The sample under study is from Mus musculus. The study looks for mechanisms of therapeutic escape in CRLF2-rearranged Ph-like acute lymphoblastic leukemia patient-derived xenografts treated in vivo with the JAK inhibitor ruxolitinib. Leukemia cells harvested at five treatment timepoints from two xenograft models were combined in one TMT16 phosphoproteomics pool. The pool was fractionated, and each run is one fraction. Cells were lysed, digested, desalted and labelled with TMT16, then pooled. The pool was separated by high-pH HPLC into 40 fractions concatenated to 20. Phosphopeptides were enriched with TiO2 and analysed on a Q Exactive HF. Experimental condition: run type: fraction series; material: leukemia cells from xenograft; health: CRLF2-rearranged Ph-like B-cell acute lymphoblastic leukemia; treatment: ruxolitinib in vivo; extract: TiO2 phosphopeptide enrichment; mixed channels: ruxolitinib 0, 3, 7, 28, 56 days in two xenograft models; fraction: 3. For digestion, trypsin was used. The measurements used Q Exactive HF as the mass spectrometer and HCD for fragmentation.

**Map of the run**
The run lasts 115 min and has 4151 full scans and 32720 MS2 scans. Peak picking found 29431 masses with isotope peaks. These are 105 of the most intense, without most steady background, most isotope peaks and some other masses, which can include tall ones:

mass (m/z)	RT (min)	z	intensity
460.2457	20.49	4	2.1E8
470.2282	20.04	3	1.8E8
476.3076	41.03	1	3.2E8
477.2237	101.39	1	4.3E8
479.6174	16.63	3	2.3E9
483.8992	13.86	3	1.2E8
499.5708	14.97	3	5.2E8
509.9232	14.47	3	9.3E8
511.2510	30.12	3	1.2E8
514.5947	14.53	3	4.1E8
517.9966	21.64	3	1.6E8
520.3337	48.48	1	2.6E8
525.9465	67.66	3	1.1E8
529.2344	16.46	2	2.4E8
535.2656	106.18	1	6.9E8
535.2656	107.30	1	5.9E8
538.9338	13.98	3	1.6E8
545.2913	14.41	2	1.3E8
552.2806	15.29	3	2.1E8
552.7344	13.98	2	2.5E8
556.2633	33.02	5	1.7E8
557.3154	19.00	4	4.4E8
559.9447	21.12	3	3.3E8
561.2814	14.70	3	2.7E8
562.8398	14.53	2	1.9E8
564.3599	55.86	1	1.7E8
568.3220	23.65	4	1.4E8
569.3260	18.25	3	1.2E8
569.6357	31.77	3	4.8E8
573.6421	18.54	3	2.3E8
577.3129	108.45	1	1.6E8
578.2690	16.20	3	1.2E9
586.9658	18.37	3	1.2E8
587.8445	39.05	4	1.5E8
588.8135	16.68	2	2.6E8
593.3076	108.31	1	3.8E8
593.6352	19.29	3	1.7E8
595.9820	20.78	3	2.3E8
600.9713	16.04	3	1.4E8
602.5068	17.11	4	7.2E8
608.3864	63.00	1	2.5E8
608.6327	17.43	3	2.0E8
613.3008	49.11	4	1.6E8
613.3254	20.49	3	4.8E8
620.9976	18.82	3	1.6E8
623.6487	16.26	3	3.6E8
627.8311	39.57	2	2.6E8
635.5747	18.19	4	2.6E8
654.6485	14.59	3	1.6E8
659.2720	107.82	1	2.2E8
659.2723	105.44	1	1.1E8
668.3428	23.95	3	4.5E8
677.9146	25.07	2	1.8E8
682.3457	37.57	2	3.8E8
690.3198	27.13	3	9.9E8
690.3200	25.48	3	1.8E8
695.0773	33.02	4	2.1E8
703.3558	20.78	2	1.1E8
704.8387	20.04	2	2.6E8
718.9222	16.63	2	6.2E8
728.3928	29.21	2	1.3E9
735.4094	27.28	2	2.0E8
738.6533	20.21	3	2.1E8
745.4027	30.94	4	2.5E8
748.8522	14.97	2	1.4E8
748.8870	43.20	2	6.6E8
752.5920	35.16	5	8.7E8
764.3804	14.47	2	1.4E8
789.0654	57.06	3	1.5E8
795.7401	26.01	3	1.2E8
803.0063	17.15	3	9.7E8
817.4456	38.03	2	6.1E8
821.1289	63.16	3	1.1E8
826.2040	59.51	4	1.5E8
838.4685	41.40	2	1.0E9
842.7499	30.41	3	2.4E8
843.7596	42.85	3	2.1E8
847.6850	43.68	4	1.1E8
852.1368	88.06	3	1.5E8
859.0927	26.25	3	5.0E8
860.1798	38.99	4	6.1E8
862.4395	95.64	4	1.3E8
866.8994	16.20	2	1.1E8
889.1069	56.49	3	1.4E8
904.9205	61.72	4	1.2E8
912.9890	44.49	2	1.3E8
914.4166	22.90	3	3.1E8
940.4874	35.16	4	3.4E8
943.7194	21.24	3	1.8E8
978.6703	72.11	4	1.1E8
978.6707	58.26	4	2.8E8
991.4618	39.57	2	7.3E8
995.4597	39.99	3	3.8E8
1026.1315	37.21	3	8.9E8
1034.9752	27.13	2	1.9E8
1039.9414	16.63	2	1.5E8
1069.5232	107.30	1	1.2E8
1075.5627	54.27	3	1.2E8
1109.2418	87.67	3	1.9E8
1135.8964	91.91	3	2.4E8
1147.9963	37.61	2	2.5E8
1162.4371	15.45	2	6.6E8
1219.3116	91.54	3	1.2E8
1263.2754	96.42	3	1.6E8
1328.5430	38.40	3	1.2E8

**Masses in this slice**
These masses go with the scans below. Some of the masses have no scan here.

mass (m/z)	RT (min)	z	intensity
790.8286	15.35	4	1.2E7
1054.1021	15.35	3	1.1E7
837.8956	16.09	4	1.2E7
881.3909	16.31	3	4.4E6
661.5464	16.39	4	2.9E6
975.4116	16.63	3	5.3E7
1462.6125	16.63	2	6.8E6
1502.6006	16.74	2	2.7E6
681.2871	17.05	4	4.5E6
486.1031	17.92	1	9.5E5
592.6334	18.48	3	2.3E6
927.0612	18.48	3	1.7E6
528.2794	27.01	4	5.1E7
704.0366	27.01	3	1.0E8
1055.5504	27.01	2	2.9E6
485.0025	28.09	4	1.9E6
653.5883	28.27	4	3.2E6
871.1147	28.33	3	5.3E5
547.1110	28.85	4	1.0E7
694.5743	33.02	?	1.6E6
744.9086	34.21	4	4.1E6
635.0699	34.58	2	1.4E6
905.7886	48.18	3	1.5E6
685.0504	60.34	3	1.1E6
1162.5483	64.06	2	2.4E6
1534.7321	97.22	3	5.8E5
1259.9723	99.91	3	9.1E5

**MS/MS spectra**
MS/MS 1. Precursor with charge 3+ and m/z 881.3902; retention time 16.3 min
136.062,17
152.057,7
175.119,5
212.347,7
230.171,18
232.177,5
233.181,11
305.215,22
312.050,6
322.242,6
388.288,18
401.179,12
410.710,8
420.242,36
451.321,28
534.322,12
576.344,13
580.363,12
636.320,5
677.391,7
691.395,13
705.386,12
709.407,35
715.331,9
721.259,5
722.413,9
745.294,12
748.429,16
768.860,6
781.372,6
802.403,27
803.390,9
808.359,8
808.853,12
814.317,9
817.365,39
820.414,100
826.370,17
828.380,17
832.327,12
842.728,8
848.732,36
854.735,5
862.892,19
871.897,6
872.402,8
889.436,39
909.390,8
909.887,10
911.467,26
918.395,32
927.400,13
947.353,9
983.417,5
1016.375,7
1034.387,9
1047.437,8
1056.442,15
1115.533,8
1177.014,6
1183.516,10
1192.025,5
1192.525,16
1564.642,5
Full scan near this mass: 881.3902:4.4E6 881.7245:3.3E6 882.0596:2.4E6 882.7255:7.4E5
Call: [TMTpro]-DREDS[Phospho]PERC[Carbamidomethyl]SDSDEEK[TMTpro]
Posterior probability: 99%
Ions assigned: {"cleaved tag": 305.215, "RED internal": 401.179, "b4++": 410.710, "b1": 420.242, "y1": 451.321, "b2": 576.344, "y2": 580.363, "b8-H3PO4++": 636.320, "a3": 677.391, "y3-H2O": 691.395, "b3": 705.386, "y3": 709.407, "y9++": 715.331, "PERC[Carbamidomethyl]SD internal": 745.294, "b4-H2O": 802.403, "b4-NH3": 803.390, "b11-H3PO4++": 817.365, "b4": 820.414, "y11++": 828.380, "parent-H3PO4+++": 848.732, "y12-H3PO4++": 862.892, "b5-H3PO4": 889.436, "y5": 911.467, "b13-H3PO4++": 918.395, "b15-H3PO4++": 1047.437, "b7-H3PO4": 1115.533}

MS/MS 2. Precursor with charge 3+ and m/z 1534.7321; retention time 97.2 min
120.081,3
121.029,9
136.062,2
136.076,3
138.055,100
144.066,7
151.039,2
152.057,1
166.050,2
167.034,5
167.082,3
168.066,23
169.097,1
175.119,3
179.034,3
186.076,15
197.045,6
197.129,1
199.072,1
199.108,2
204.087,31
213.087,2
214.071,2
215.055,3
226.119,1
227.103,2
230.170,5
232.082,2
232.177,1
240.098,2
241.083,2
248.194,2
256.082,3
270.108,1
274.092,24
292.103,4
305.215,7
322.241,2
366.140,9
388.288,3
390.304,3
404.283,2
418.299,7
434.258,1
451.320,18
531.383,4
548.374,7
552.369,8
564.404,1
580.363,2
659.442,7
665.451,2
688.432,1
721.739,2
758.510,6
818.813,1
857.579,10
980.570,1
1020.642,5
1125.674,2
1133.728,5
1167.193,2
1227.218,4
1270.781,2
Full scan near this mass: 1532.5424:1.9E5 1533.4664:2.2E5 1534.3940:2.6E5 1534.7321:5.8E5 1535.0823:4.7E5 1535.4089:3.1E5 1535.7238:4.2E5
Call: [TMTpro]-LLQVVYLHSNNITK[TMTpro], glycosylated (about 2352 Da of glycan, composition uncertain)
Posterior probability: 90%
Ions assigned: {"imm. Y": 136.076, "ox HexNAc fragment": 138.055, "ox HexNAc fragment": 144.066, "ox HexNAc-2H2O": 168.066, "ox HexNAc-H2O": 186.076, "ox HexNAc": 204.087, "ox NeuAc-H2O": 274.092, "ox NeuAc": 292.103, "cleaved tag": 305.215, "ox HexHexNAc": 366.140, "a1": 390.304, "b1": 418.299, "y1": 451.320, "b2": 531.383, "y2": 552.369, "b3": 659.442, "y3": 665.451, "b4": 758.510, "b5": 857.579, "y6": 980.570, "b6": 1020.642, "Y0++": 1125.674, "b7": 1133.728, "Y1++": 1227.218, "b8": 1270.781}

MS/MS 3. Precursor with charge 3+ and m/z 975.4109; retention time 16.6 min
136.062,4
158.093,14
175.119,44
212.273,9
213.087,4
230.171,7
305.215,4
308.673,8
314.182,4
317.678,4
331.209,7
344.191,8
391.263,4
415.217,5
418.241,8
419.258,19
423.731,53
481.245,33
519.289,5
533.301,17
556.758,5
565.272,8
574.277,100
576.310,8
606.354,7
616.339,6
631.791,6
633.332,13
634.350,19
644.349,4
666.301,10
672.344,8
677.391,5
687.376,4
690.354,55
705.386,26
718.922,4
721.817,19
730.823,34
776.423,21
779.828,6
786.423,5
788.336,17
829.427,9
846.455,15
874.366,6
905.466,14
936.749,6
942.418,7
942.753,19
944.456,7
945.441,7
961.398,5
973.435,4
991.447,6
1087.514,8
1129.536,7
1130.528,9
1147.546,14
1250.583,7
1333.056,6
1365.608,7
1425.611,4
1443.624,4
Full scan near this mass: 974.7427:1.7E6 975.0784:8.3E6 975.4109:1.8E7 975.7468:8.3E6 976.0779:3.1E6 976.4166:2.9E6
Call: [TMTpro]-NNTAADTEDEES[Phospho]DGEDRGGGTSGVR selected as M+1
Posterior probability: 99%
Ions assigned: {"y1-NH3": 158.093, "y1": 175.119, "cleaved tag": 305.215, "y3-NH3": 314.182, "y3": 331.209, "a1": 391.263, "y9-NH3++": 415.217, "y4": 418.241, "b1": 419.258, "y9++": 423.731, "y10++": 481.245, "y5": 519.289, "b2": 533.301, "y12-H2O++": 565.272, "y12++": 574.277, "y6": 576.310, "a3": 606.354, "b3-H2O": 616.339, "y13++": 631.791, "y7": 633.332, "b3": 634.350, "y14-H3PO4++": 666.301, "y8-H2O": 672.344, "a4": 677.391, "b4-H2O": 687.376, "y8": 690.354, "b4": 705.386, "y15-H3PO4++": 730.823, "b5": 776.423, "y9-NH3": 829.427, "y9": 846.455, "parent-H3PO4+++": 942.418, "parent-H3PO4+++ 13C": 942.753, "y10-NH3": 944.456, "y12-H2O": 1129.536, "y12-NH3": 1130.528, "y12": 1147.546, "b10": 1365.608}

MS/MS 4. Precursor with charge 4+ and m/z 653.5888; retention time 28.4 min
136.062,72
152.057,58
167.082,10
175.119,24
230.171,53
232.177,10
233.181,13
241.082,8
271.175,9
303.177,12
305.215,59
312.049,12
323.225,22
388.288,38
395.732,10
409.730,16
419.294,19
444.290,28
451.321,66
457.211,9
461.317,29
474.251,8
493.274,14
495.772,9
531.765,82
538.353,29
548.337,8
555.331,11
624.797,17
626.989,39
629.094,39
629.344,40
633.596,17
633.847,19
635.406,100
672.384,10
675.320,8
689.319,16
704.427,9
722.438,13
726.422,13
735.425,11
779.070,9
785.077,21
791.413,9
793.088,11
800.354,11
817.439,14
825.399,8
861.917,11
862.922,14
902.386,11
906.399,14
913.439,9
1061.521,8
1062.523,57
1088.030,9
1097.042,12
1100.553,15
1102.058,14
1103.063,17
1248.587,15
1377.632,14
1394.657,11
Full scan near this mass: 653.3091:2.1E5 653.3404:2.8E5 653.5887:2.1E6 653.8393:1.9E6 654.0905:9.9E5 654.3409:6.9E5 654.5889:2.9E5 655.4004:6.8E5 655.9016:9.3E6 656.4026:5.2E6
Call: [TMTpro]-RPMEEDGEEK[TMTpro]S[Phospho]PSK[TMTpro]
Posterior probability: 99%
Ions assigned: {"b2-NH3++": 271.175, "cleaved tag": 305.215, "b4++": 409.730, "y1": 451.321, "b1": 461.317, "b5++": 474.251, "b6++": 531.765, "y2": 538.353, "b8++": 624.797, "parent-H3PO4++++": 629.094, "parent-H3PO4++++ 13C": 629.344, "y3": 635.406, "b3-NH3": 672.384, "b9++": 689.319, "y4-H3PO4": 704.427, "y8-H3PO4++": 726.422, "b6": 1062.523, "b8": 1248.587, "b9": 1377.632}

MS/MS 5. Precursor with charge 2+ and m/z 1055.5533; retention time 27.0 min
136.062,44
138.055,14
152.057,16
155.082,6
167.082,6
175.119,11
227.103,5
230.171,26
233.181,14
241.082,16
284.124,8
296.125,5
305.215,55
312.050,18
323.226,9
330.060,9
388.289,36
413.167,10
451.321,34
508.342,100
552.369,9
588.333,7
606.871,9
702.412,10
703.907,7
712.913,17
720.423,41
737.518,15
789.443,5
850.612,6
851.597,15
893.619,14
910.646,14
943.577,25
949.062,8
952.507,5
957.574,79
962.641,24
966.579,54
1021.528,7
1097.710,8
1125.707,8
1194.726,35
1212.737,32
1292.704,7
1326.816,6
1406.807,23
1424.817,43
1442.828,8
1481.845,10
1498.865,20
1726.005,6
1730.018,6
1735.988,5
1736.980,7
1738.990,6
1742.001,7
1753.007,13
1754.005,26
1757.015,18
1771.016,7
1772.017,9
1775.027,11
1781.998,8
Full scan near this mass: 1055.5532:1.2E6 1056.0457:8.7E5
Call: [TMTpro]-K[TMTpro]RS[Phospho]YS[Phospho]PDGK[TMTpro]
Posterior probability: 99%
Ions assigned: {"cleaved tag": 305.215, "y1": 451.321, "y2": 508.342, "y4-H2O": 702.412, "y4": 720.423, "b1": 737.518, "y5-H3PO4": 789.443, "b2": 893.619, "y6-H3PO4": 952.507, "b3-H3PO4": 962.641, "b4-H3PO4": 1125.707, "b5-H3PO4": 1292.704}

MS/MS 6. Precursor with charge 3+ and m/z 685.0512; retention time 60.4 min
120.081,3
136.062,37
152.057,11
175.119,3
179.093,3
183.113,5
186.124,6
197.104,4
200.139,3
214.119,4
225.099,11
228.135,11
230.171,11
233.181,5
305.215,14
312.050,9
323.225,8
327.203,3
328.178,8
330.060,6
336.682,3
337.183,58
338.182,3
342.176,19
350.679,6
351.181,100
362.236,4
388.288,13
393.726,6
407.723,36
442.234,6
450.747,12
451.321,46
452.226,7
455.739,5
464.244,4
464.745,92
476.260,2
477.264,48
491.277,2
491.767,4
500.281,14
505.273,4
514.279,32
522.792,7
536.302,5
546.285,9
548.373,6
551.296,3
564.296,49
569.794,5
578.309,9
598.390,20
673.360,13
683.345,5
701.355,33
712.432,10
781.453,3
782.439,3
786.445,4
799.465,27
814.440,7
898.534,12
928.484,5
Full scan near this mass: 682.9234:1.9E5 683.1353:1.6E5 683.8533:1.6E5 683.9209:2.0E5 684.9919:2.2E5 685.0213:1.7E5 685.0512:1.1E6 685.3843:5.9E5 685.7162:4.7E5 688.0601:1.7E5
Call: [TMTpro]-GDSHLNVQVSNFK[TMTpro]
Posterior probability: 99%
Ions assigned: {"imm. F": 120.081, "NV-CO internal": 186.124, "SH-CO internal": 197.104, "LN-CO internal": 200.139, "NV internal": 214.119, "SH internal": 225.099, "LN internal": 228.135, "cleaved tag": 305.215, "LNV internal": 327.203, "SHL internal": 338.182, "b4-H2O++": 342.176, "b4++": 351.181, "b1": 362.236, "b5++": 407.723, "y1": 451.321, "SHLN internal": 452.226, "b6-H2O++": 455.739, "b6++": 464.745, "b2": 477.264, "b7-H2O++": 505.273, "b7++": 514.279, "a3": 536.302, "b3-H2O": 546.285, "b3": 564.296, "b8-NH3++": 569.794, "b8++": 578.309, "y2": 598.390, "a4": 673.360, "b4-H2O": 683.345, "b4": 701.355, "y3": 712.432, "y4-H2O": 781.453, "y4-NH3": 782.439, "a5": 786.445, "y4": 799.465, "b5": 814.440, "y5": 898.534, "b6": 928.484}

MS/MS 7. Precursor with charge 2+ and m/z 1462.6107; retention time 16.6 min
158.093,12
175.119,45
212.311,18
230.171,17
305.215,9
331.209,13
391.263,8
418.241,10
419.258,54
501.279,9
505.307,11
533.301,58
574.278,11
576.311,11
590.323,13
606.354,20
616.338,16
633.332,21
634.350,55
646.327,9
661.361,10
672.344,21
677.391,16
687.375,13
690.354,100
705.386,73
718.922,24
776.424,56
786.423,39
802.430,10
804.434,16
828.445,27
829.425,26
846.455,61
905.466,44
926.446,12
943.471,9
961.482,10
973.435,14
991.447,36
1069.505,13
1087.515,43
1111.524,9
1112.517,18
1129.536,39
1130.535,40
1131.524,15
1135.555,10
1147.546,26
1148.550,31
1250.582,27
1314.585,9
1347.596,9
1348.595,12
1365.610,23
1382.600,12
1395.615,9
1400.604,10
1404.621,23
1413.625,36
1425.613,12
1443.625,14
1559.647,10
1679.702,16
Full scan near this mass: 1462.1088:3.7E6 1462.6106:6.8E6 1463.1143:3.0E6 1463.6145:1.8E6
Call: [TMTpro]-NNTAADTEDEES[Phospho]DGEDRGGGTSGVR selected as M+1
Posterior probability: 95%
Ions assigned: {"y1-NH3": 158.093, "y1": 175.119, "cleaved tag": 305.215, "y3": 331.209, "a1": 391.263, "y4": 418.241, "b1": 419.258, "y5-H2O": 501.279, "a2": 505.307, "b2": 533.301, "y12++": 574.278, "y6": 576.311, "a3": 606.354, "b3-H2O": 616.338, "y7": 633.332, "b3": 634.350, "y8-H2O": 672.344, "a4": 677.391, "b4-H2O": 687.375, "y8": 690.354, "b4": 705.386, "b5": 776.424, "y9-H2O": 828.445, "y9-NH3": 829.425, "y9": 846.455, "y10-H2O": 943.471, "y10": 961.482, "y12-H2O": 1129.536, "y12-H2O 13C": 1130.535, "y12": 1147.546, "y12 13C": 1148.550, "b10-H2O": 1347.596, "b10-NH3": 1348.595, "b10": 1365.610}

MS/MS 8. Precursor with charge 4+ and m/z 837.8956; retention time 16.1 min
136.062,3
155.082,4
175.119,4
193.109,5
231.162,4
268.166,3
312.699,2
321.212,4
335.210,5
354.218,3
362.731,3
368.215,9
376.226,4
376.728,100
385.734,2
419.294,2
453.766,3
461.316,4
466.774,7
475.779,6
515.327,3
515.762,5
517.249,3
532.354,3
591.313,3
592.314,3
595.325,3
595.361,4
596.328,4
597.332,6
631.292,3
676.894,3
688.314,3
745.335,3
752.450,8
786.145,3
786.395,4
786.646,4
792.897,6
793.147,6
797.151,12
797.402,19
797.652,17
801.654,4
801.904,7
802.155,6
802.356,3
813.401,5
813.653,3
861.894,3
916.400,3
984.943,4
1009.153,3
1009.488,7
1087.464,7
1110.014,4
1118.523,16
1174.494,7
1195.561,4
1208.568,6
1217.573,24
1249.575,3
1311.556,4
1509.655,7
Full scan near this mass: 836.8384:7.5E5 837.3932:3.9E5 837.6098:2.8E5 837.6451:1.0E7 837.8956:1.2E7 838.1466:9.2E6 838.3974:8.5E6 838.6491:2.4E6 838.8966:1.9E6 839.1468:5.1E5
Call: [TMTpro]-AHTPT[Phospho]PGIYMGRPTHSGGGGGGGGGGGGGGGGGGGR selected as M+2
Posterior probability: 20%
Next best: [TMTpro]-AHTPTPGIY[Phospho]MGRPTHSGGGGGGGGGGGGGGGGGGGR selected as M+2 15%; [TMTpro]-AHTPTPGIYMGRPTHS[Phospho]GGGGGGGGGGGGGGGGGGGR selected as M+2 10%; [TMTpro]-AHT[Phospho]PTPGIYMGRPTHSGGGGGGGGGGGGGGGGGGGR selected as M+2 10%
Ions assigned for the first candidate: {"y1": 175.119, "y7": 517.249, "y9": 631.292, "y10": 688.314, "y11": 745.335, "y12": 802.356, "y14": 916.400, "y17": 1087.464}

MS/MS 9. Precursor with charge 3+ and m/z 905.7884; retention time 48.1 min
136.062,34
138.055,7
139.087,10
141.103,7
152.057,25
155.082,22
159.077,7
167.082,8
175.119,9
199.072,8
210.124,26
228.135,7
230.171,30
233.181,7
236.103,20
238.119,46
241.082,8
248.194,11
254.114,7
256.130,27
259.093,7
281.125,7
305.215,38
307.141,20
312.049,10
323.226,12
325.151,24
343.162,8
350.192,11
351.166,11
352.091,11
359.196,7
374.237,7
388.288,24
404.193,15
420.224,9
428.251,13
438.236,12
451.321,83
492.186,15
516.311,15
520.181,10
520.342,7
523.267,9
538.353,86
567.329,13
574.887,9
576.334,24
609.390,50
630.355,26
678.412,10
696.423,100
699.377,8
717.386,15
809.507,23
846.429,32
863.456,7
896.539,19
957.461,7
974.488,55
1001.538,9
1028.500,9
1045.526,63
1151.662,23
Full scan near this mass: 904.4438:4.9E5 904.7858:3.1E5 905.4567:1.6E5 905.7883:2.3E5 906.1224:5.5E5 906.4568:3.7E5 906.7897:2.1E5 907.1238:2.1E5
Call: [TMTpro]-PNNSEQAPSS[Phospho]PAPGTSLSASK[TMTpro]
Posterior probability: 80%
Next best: [TMTpro]-PNNSEQAPS[Phospho]SPAPGTSLSASK[TMTpro] 20%
Ions assigned for the first candidate: {"PG internal": 155.082, "GT internal": 159.077, "APS-H2O internal": 238.119, "APS internal": 256.130, "cleaved tag": 305.215, "PGTS internal": 343.162, "PSS[Phospho] internal": 352.091, "GTSL internal": 359.196, "y1": 451.321, "b2": 516.311, "PSS[Phospho]PA internal": 520.181, "y2-H2O": 520.342, "y2": 538.353, "y9-H2O++": 567.329, "y9++": 576.334, "y3": 609.390, "b3": 630.355, "y4-H2O": 678.412, "y4": 696.423, "b4-H2O": 699.377, "b4": 717.386, "y5": 809.507, "b5": 846.429, "y6": 896.539, "b6-NH3": 957.461, "b6": 974.488, "b7-NH3": 1028.500, "b7": 1045.526, "y9": 1151.662}

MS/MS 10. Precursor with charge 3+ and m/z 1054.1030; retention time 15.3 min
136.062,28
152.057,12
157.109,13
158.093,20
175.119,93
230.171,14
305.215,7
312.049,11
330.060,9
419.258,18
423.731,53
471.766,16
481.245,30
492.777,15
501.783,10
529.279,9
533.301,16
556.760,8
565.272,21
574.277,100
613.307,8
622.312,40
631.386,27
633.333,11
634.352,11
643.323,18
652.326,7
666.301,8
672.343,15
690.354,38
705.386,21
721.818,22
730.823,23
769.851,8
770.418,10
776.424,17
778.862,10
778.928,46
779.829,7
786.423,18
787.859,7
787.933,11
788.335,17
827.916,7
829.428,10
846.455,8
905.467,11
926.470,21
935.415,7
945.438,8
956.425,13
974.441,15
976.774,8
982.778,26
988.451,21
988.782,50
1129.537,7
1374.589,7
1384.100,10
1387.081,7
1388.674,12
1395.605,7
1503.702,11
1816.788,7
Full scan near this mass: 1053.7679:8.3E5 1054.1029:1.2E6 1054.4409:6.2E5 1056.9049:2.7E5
Call: [TMTpro]-NNTAADT[Phospho]EDEES[Phospho]DGEDRGGGTSGVRR selected as M+1
Posterior probability: 85%
Ions assigned: {"y1-H2O": 157.109, "y1-NH3": 158.093, "y1": 175.119, "cleaved tag": 305.215, "b1": 419.258, "y9++": 423.731, "y10-H2O++": 492.777, "y10++": 501.783, "b2": 533.301, "b3": 634.352, "y13-H2O++": 643.323, "y13++": 652.326, "b4": 705.386, "b5": 776.424, "y9-NH3": 829.428, "y9": 846.455}

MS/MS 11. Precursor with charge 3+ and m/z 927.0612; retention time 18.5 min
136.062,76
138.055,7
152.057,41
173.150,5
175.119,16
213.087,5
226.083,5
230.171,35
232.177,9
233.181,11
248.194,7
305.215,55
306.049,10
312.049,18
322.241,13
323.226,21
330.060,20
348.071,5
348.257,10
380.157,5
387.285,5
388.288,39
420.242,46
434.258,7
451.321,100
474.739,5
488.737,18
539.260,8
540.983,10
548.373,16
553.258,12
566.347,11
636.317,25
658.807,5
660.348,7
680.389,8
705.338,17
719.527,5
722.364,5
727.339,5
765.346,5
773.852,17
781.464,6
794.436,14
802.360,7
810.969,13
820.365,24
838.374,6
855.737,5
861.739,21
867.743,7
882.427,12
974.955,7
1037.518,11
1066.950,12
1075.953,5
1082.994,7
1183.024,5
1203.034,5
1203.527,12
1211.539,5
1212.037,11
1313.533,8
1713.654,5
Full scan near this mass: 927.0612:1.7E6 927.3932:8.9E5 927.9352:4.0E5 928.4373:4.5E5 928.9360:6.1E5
Call: [TMTpro]-DTDS[Phospho]DREAGTET[Phospho]GGENNDK[TMTpro]
Posterior probability: 50%
Next best: [TMTpro]-DTDS[Phospho]DREAGT[Phospho]ETGGENNDK[TMTpro] 50%
Ions assigned for the first candidate: {"cleaved tag": 305.215, "b1": 420.242, "y1": 451.321, "b6-H3PO4++": 488.737, "b7-H3PO4++": 553.258, "y2": 566.347, "b3": 636.317, "y3": 680.389, "b4-H3PO4": 705.338, "y4": 794.436, "b5-H3PO4": 820.365, "y14-H3PO4++": 882.427, "y7": 1037.518, "b9-H2O": 1313.533}

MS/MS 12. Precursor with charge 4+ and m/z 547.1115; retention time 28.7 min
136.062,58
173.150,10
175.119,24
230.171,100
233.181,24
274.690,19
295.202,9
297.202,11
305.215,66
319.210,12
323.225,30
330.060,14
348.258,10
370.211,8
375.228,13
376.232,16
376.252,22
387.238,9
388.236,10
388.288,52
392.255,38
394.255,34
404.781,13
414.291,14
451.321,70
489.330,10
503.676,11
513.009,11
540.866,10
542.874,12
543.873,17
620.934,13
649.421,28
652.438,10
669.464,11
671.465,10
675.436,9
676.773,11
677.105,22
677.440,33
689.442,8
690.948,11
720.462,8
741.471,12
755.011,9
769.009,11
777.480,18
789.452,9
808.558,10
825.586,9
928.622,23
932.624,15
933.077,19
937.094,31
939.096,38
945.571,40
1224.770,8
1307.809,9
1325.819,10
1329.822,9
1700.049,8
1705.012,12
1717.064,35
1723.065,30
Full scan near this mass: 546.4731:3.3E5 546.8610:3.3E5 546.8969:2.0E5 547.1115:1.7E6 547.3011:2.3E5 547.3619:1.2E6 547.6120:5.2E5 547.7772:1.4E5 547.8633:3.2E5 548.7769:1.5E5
Call: [TMTpro]-AK[TMTpro]K[TMTpro]PAGATPK[TMTpro]
Posterior probability: 99%
Ions assigned: {"y2++": 274.690, "cleaved tag": 305.215, "a1": 348.258, "b1": 376.252, "b2++": 404.781, "b3+++": 414.291, "y1": 451.321, "b6+++": 489.330, "b7+++": 513.009, "b3++": 620.934, "y3": 649.421, "b4++": 669.464, "y8++": 689.442, "y4": 720.462, "b7++": 769.009, "y5": 777.480, "b2": 808.558, "y7": 945.571}

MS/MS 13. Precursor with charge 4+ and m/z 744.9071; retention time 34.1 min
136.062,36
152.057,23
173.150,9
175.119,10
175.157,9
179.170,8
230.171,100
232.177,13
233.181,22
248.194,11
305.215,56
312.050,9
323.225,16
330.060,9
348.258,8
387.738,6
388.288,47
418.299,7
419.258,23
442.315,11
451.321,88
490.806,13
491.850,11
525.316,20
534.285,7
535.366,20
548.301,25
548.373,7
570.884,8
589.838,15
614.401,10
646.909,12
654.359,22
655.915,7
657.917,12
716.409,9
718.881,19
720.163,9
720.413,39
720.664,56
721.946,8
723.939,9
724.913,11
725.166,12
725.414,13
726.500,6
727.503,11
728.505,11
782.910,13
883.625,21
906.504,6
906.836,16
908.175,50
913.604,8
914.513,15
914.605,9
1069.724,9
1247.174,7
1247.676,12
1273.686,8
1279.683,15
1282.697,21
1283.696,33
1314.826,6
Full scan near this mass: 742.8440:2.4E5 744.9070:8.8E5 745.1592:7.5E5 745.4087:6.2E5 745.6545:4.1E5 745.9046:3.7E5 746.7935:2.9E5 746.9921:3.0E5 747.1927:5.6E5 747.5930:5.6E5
Call: [TMTpro]-NEK[TMTpro]S[Phospho]EEEQSSASVK[TMTpro]K[TMTpro]
Posterior probability: 99%
Ions assigned: {"cleaved tag": 305.215, "b1": 419.258, "y2++": 442.315, "y1": 451.321, "b3++": 490.806, "y3++": 491.850, "b4-H3PO4++": 525.316, "y4++": 535.366, "b2": 548.301, "y5++": 570.884, "b5-H3PO4++": 589.838, "y6++": 614.401, "b6-H3PO4++": 654.359, "y7++": 657.917, "b7-H3PO4++": 718.881, "parent-H3PO4++++": 720.413, "parent-H3PO4++++ 13C": 720.664, "y8++": 721.946, "b8-H3PO4++": 782.910, "y2": 883.625, "y11-H2O++": 906.504, "y4": 1069.724, "y14++": 1279.683, "y7": 1314.826}

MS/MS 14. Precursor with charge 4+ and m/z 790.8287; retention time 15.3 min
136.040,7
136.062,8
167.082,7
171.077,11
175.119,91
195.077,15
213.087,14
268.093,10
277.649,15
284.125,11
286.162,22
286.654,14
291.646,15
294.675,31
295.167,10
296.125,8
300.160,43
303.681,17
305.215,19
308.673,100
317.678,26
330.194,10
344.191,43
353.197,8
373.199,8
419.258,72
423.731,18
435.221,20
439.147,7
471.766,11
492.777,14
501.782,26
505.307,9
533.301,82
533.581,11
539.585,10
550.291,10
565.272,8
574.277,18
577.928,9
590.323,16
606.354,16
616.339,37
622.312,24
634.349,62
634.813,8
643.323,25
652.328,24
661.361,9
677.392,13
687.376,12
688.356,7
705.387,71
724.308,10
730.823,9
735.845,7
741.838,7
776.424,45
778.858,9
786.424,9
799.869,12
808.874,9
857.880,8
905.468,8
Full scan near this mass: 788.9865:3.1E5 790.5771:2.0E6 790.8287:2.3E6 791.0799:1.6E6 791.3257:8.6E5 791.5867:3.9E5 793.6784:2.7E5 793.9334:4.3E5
Call: [TMTpro]-NNTAADT[Phospho]EDEES[Phospho]DGEDRGGGTSGVRR selected as M+1
Posterior probability: 50%
Next best: [TMTpro]-NNTAADT[Phospho]EDEESDGEDRGGGTS[Phospho]GVRR selected as M+1 25%; [TMTpro]-NNTAADT[Phospho]EDEESDGEDRGGGT[Phospho]SGVRR selected as M+1 15%
Ions assigned for the first candidate: {"y1": 175.119, "cleaved tag": 305.215, "y11+++": 373.199, "b1": 419.258, "y9++": 423.731, "y13+++": 435.221, "y10-H2O++": 492.777, "y10++": 501.782, "a2": 505.307, "b2": 533.301, "y11-H2O++": 550.291, "a3": 606.354, "b3-H2O": 616.339, "b3": 634.349, "y13-H2O++": 643.323, "y13++": 652.328, "a4": 677.392, "b4-H2O": 687.376, "b4-NH3": 688.356, "b4": 705.387, "b5": 776.424, "y16-H3PO4++": 808.874}

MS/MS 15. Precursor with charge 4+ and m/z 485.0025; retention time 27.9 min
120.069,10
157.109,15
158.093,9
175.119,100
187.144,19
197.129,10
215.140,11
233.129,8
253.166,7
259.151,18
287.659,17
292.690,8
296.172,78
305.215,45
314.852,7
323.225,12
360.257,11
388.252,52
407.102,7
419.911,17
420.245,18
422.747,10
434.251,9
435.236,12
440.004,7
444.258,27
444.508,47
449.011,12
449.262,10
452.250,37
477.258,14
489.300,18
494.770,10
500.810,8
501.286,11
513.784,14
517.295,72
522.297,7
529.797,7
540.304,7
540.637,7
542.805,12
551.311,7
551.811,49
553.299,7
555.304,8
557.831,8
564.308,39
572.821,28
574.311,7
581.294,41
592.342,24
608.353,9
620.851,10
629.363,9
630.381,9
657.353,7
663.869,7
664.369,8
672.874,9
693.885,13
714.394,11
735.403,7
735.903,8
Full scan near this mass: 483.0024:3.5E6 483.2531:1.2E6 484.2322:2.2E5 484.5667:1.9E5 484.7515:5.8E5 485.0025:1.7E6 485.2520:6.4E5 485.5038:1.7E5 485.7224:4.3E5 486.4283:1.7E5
Call: [TMTpro]-M[Oxidation]EITIRNS[Phospho]PYRR selected as M+1
Posterior probability: 75%
Next best: [TMTpro]-M[Oxidation]EIT[Phospho]IRNSPYRR selected as M+1 10%
Ions assigned for the first candidate: {"y1-H2O": 157.109, "y1-NH3": 158.093, "y1": 175.119, "y4-NH3++": 287.659, "y4++": 296.172, "cleaved tag": 305.215, "b1": 452.250, "y3-NH3": 477.258, "b2-CH4SO": 517.295, "y8-H3PO4++": 522.297, "a2": 553.299, "y9-H3PO4++": 572.821, "y4-NH3": 574.311, "b2": 581.294, "y10-H3PO4++": 629.363, "b3-CH4SO": 630.381, "b9-H3PO4++": 672.874, "y11-H3PO4++": 693.885}

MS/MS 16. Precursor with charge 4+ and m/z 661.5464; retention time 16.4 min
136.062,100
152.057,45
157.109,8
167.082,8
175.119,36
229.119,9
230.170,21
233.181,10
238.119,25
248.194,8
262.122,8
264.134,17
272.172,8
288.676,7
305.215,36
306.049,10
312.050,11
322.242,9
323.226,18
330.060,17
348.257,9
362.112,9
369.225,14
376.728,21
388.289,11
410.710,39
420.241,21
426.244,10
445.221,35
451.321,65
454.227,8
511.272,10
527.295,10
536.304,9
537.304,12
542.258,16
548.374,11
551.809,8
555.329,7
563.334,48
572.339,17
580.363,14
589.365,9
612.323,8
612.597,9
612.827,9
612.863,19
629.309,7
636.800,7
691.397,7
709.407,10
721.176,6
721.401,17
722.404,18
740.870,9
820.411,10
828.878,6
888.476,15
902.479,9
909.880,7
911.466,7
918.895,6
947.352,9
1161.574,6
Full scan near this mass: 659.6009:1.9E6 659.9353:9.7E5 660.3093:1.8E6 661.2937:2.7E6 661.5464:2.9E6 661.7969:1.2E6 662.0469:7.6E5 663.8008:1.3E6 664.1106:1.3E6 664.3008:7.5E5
Call: [TMTpro]-DREDS[Phospho]PERC[Carbamidomethyl]SDSDEEK[TMTpro] selected as M+1
Posterior probability: 90%
Next best: [TMTpro]-DREDSPERC[Carbamidomethyl]S[Phospho]DSDEEK[TMTpro] selected as M+1 5%
Ions assigned for the first candidate: {"b2++": 288.676, "cleaved tag": 305.215, "b4++": 410.710, "b1": 420.241, "b5-H3PO4++": 445.221, "y1": 451.321, "y2-NH3": 563.334, "y2": 580.363, "parent-H3PO4++++": 636.800, "y3-H2O": 691.397, "y3": 709.407, "b4": 820.411, "y5": 911.466}

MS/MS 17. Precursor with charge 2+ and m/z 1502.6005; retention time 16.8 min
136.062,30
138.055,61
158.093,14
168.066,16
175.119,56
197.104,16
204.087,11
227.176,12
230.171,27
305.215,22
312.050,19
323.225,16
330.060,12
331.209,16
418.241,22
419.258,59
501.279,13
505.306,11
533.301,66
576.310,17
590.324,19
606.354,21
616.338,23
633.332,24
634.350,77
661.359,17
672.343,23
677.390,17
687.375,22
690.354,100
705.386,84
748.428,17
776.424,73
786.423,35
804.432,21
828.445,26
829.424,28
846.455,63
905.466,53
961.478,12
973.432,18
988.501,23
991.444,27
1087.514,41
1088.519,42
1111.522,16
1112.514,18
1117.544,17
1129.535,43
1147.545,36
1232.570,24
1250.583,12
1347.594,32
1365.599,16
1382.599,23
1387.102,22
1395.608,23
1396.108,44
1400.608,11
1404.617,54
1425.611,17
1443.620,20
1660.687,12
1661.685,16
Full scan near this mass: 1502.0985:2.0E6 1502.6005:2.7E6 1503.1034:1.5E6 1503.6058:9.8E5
Call: [TMTpro]-NNTAADT[Phospho]EDEES[Phospho]DGEDRGGGTSGVR selected as M+1
Posterior probability: 98%
Ions assigned: {"y1-NH3": 158.093, "y1": 175.119, "cleaved tag": 305.215, "y3": 331.209, "y4": 418.241, "b1": 419.258, "y5-H2O": 501.279, "a2": 505.306, "b2": 533.301, "y6": 576.310, "a3": 606.354, "b3-H2O": 616.338, "y7": 633.332, "b3": 634.350, "y8-H2O": 672.343, "a4": 677.390, "b4-H2O": 687.375, "y8": 690.354, "b4": 705.386, "a5": 748.428, "b5": 776.424, "y9-H2O": 828.445, "y9-NH3": 829.424, "y9": 846.455, "y10": 961.478, "y12-H2O": 1129.535, "y12": 1147.545, "b10-H3PO4": 1347.594}

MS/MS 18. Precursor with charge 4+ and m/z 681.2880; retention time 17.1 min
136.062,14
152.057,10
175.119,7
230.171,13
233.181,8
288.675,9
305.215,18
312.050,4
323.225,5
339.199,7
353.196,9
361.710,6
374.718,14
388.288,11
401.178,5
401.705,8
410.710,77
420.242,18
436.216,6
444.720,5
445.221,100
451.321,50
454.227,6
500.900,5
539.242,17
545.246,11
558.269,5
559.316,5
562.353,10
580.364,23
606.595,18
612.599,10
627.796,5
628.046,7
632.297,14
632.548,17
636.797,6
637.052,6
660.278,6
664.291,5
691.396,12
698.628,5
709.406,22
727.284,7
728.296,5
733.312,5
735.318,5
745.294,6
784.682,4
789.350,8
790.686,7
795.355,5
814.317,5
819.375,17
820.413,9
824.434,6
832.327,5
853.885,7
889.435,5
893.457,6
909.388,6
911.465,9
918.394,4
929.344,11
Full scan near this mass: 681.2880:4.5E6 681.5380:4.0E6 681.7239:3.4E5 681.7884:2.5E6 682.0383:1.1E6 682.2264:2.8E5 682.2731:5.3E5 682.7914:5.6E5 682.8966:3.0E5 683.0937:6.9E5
Compared with scan 1, the neutral mass is about 79.97 Da heavier. The peaks in common include scan 1's b1, b4, b4++, y1, y2, y3 and y5.
Call: [TMTpro]-DREDS[Phospho]PERC[Carbamidomethyl]S[Phospho]DSDEEK[TMTpro]
Posterior probability: 65%
Next best: [TMTpro]-DREDS[Phospho]PERC[Carbamidomethyl]SDS[Phospho]DEEK[TMTpro] 35%
Ions assigned for the first candidate: {"b2++": 288.675, "cleaved tag": 305.215, "b3++": 353.196, "RED internal": 401.178, "b4-H2O++": 401.705, "b4++": 410.710, "b1": 420.242, "b5-H3PO4++": 445.221, "y1": 451.321, "b7-H3PO4++": 558.269, "b2-NH3": 559.316, "y2-H2O": 562.353, "y2": 580.364, "y3-H2O": 691.396, "y3": 709.406, "y11-H3PO4++": 819.375, "b4": 820.413, "y4": 824.434, "b5-H3PO4": 889.435, "y5-H2O": 893.457, "y5": 911.465}

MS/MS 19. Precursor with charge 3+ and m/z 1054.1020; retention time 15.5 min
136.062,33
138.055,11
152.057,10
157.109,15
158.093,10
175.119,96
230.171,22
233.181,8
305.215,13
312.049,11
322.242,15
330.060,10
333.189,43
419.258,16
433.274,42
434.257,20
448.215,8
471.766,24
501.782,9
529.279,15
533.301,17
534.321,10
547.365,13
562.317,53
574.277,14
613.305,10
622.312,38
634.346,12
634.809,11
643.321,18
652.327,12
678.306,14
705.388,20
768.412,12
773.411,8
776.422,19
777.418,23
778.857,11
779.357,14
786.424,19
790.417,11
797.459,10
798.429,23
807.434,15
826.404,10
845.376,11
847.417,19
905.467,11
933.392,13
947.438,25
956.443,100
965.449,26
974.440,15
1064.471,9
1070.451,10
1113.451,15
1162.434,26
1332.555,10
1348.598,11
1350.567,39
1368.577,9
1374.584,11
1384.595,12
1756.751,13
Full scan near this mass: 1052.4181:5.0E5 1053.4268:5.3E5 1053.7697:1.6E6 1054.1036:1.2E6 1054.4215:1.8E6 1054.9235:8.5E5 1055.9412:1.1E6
Call: [TMTpro]-NNTAADT[Phospho]EDEES[Phospho]DGEDRGGGTSGVRR selected as M+1
Posterior probability: 65%
Next best: [TMTpro]-NNTAADT[Phospho]EDEESDGEDRGGGTS[Phospho]GVRR selected as M+1 10%; [TMTpro]-NNTAADT[Phospho]EDEESDGEDRGGGT[Phospho]SGVRR selected as M+1 5%
Ions assigned for the first candidate: {"y1-H2O": 157.109, "y1-NH3": 158.093, "y1": 175.119, "cleaved tag": 305.215, "b1": 419.258, "y10++": 501.782, "b2": 533.301, "b3": 634.346, "y13-H2O++": 643.321, "y13++": 652.327, "b4": 705.388, "b5": 776.422, "b5 13C": 777.418}

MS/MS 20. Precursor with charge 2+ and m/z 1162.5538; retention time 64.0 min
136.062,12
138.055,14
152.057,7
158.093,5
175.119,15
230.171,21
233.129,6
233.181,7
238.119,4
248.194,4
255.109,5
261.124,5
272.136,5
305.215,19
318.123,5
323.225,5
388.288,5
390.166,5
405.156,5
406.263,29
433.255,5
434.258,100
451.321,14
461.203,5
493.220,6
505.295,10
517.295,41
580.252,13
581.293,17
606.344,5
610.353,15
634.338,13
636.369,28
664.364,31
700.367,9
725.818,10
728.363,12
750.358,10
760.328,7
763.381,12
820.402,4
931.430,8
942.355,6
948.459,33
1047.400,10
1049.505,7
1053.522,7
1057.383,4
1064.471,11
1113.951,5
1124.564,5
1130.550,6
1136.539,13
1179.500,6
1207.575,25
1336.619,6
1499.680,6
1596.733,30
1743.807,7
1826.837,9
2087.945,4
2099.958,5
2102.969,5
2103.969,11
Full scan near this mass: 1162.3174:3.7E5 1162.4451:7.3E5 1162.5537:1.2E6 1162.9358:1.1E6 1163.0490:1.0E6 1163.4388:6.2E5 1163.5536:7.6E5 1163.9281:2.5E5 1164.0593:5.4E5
Call: [TMTpro]-EM[Oxidation]FPYEASTPTGISASC[Carbamidomethyl]R
Posterior probability: 99%
Ions assigned: {"y1-NH3": 158.093, "y1": 175.119, "PY-CO internal": 233.129, "PY internal": 261.124, "cleaved tag": 305.215, "y2-NH3": 318.123, "PYE internal": 390.166, "y3-NH3": 405.156, "a1": 406.263, "b1": 434.258, "PYEA internal": 461.203, "y4": 493.220, "b2-CH4SO": 517.295, "y5": 580.252, "b2": 581.293, "b3-CH4SO": 664.364, "a3": 700.367, "b3": 728.363, "y7": 750.358, "y9-NH3": 931.430, "y9": 948.459, "y10": 1049.505, "b6-CH4SO": 1053.522, "b7-CH4SO": 1124.564, "parent-CH4SO++": 1130.550, "y11": 1136.539, "y12": 1207.575, "y13": 1336.619, "y14": 1499.680, "y15": 1596.733, "y16": 1743.807, "y17-CH4SO": 1826.837}

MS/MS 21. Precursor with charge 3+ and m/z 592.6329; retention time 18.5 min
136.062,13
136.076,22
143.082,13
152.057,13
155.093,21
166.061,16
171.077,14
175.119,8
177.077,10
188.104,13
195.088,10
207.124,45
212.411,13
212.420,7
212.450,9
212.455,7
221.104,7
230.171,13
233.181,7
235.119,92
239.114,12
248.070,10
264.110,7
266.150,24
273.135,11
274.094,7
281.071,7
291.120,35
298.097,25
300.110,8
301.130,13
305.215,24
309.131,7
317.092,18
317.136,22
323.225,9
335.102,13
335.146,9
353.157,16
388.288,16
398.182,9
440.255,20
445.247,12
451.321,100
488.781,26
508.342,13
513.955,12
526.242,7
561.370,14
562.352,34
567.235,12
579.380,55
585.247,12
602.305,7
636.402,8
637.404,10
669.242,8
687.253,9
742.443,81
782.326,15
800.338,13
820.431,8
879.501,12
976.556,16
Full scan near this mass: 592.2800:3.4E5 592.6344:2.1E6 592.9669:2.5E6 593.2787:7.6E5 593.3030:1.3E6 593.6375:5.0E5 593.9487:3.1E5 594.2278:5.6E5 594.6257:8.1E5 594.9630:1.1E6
Call: NTHC[Carbamidomethyl]SSLPHYQK[TMTpro]
Posterior probability: 99%
Ions assigned: {"imm. Y": 136.076, "a2": 188.104, "cleaved tag": 305.215, "C[Carbamidomethyl]SS-H2O internal": 317.092, "C[Carbamidomethyl]SS internal": 335.102, "b3-H2O": 335.146, "b3": 353.157, "PHY internal": 398.182, "y4++": 440.255, "y1": 451.321, "y5++": 488.781, "PHYQ internal": 526.242, "y2-H2O": 561.370, "y2-NH3": 562.352, "y2": 579.380, "b6-H2O": 669.242, "b6": 687.253, "y3": 742.443, "b7-H2O": 782.326, "b7": 800.338, "y4": 879.501, "y5": 976.556}

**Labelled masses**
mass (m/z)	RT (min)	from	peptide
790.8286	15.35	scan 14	[TMTpro]-NNTAADT[Phospho]EDEES[Phospho]DGEDRGGGTSGVRR selected as M+1 (site uncertain)
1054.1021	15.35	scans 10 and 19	[TMTpro]-NNTAADT[Phospho]EDEES[Phospho]DGEDRGGGTSGVRR selected as M+1
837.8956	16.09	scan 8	[TMTpro]-AHTPT[Phospho]PGIYMGRPTHSGGGGGGGGGGGGGGGGGGGR selected as M+2 (only a guess)
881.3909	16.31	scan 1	[TMTpro]-DREDS[Phospho]PERC[Carbamidomethyl]SDSDEEK[TMTpro]
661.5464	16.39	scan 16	[TMTpro]-DREDS[Phospho]PERC[Carbamidomethyl]SDSDEEK[TMTpro] selected as M+1 (site uncertain)
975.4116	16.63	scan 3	[TMTpro]-NNTAADTEDEES[Phospho]DGEDRGGGTSGVR selected as M+1
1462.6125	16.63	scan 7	[TMTpro]-NNTAADTEDEES[Phospho]DGEDRGGGTSGVR selected as M+1
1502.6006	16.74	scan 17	[TMTpro]-NNTAADT[Phospho]EDEES[Phospho]DGEDRGGGTSGVR selected as M+1
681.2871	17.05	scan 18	[TMTpro]-DREDS[Phospho]PERC[Carbamidomethyl]S[Phospho]DSDEEK[TMTpro] (site uncertain)
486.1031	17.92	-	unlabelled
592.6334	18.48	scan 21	NTHC[Carbamidomethyl]SSLPHYQK[TMTpro]
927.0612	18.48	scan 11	[TMTpro]-DTDS[Phospho]DREAGTET[Phospho]GGENNDK[TMTpro] (site uncertain)
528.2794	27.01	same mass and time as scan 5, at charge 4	[TMTpro]-K[TMTpro]RS[Phospho]YS[Phospho]PDGK[TMTpro]
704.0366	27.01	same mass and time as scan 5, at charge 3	[TMTpro]-K[TMTpro]RS[Phospho]YS[Phospho]PDGK[TMTpro]
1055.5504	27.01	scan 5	[TMTpro]-K[TMTpro]RS[Phospho]YS[Phospho]PDGK[TMTpro]
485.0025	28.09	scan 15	[TMTpro]-M[Oxidation]EITIRNS[Phospho]PYRR selected as M+1 (site uncertain)
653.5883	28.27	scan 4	[TMTpro]-RPMEEDGEEK[TMTpro]S[Phospho]PSK[TMTpro]
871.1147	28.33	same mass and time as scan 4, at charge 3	[TMTpro]-RPMEEDGEEK[TMTpro]S[Phospho]PSK[TMTpro]
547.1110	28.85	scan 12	[TMTpro]-AK[TMTpro]K[TMTpro]PAGATPK[TMTpro]
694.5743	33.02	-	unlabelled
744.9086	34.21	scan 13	[TMTpro]-NEK[TMTpro]S[Phospho]EEEQSSASVK[TMTpro]K[TMTpro]
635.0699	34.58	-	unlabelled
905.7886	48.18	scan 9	[TMTpro]-PNNSEQAPSS[Phospho]PAPGTSLSASK[TMTpro] (site uncertain)
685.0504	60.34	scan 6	[TMTpro]-GDSHLNVQVSNFK[TMTpro]
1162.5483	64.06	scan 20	[TMTpro]-EM[Oxidation]FPYEASTPTGISASC[Carbamidomethyl]R
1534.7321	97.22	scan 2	[TMTpro]-LLQVVYLHSNNITK[TMTpro] with an N-glycan of about 2352 Da, composition not settled
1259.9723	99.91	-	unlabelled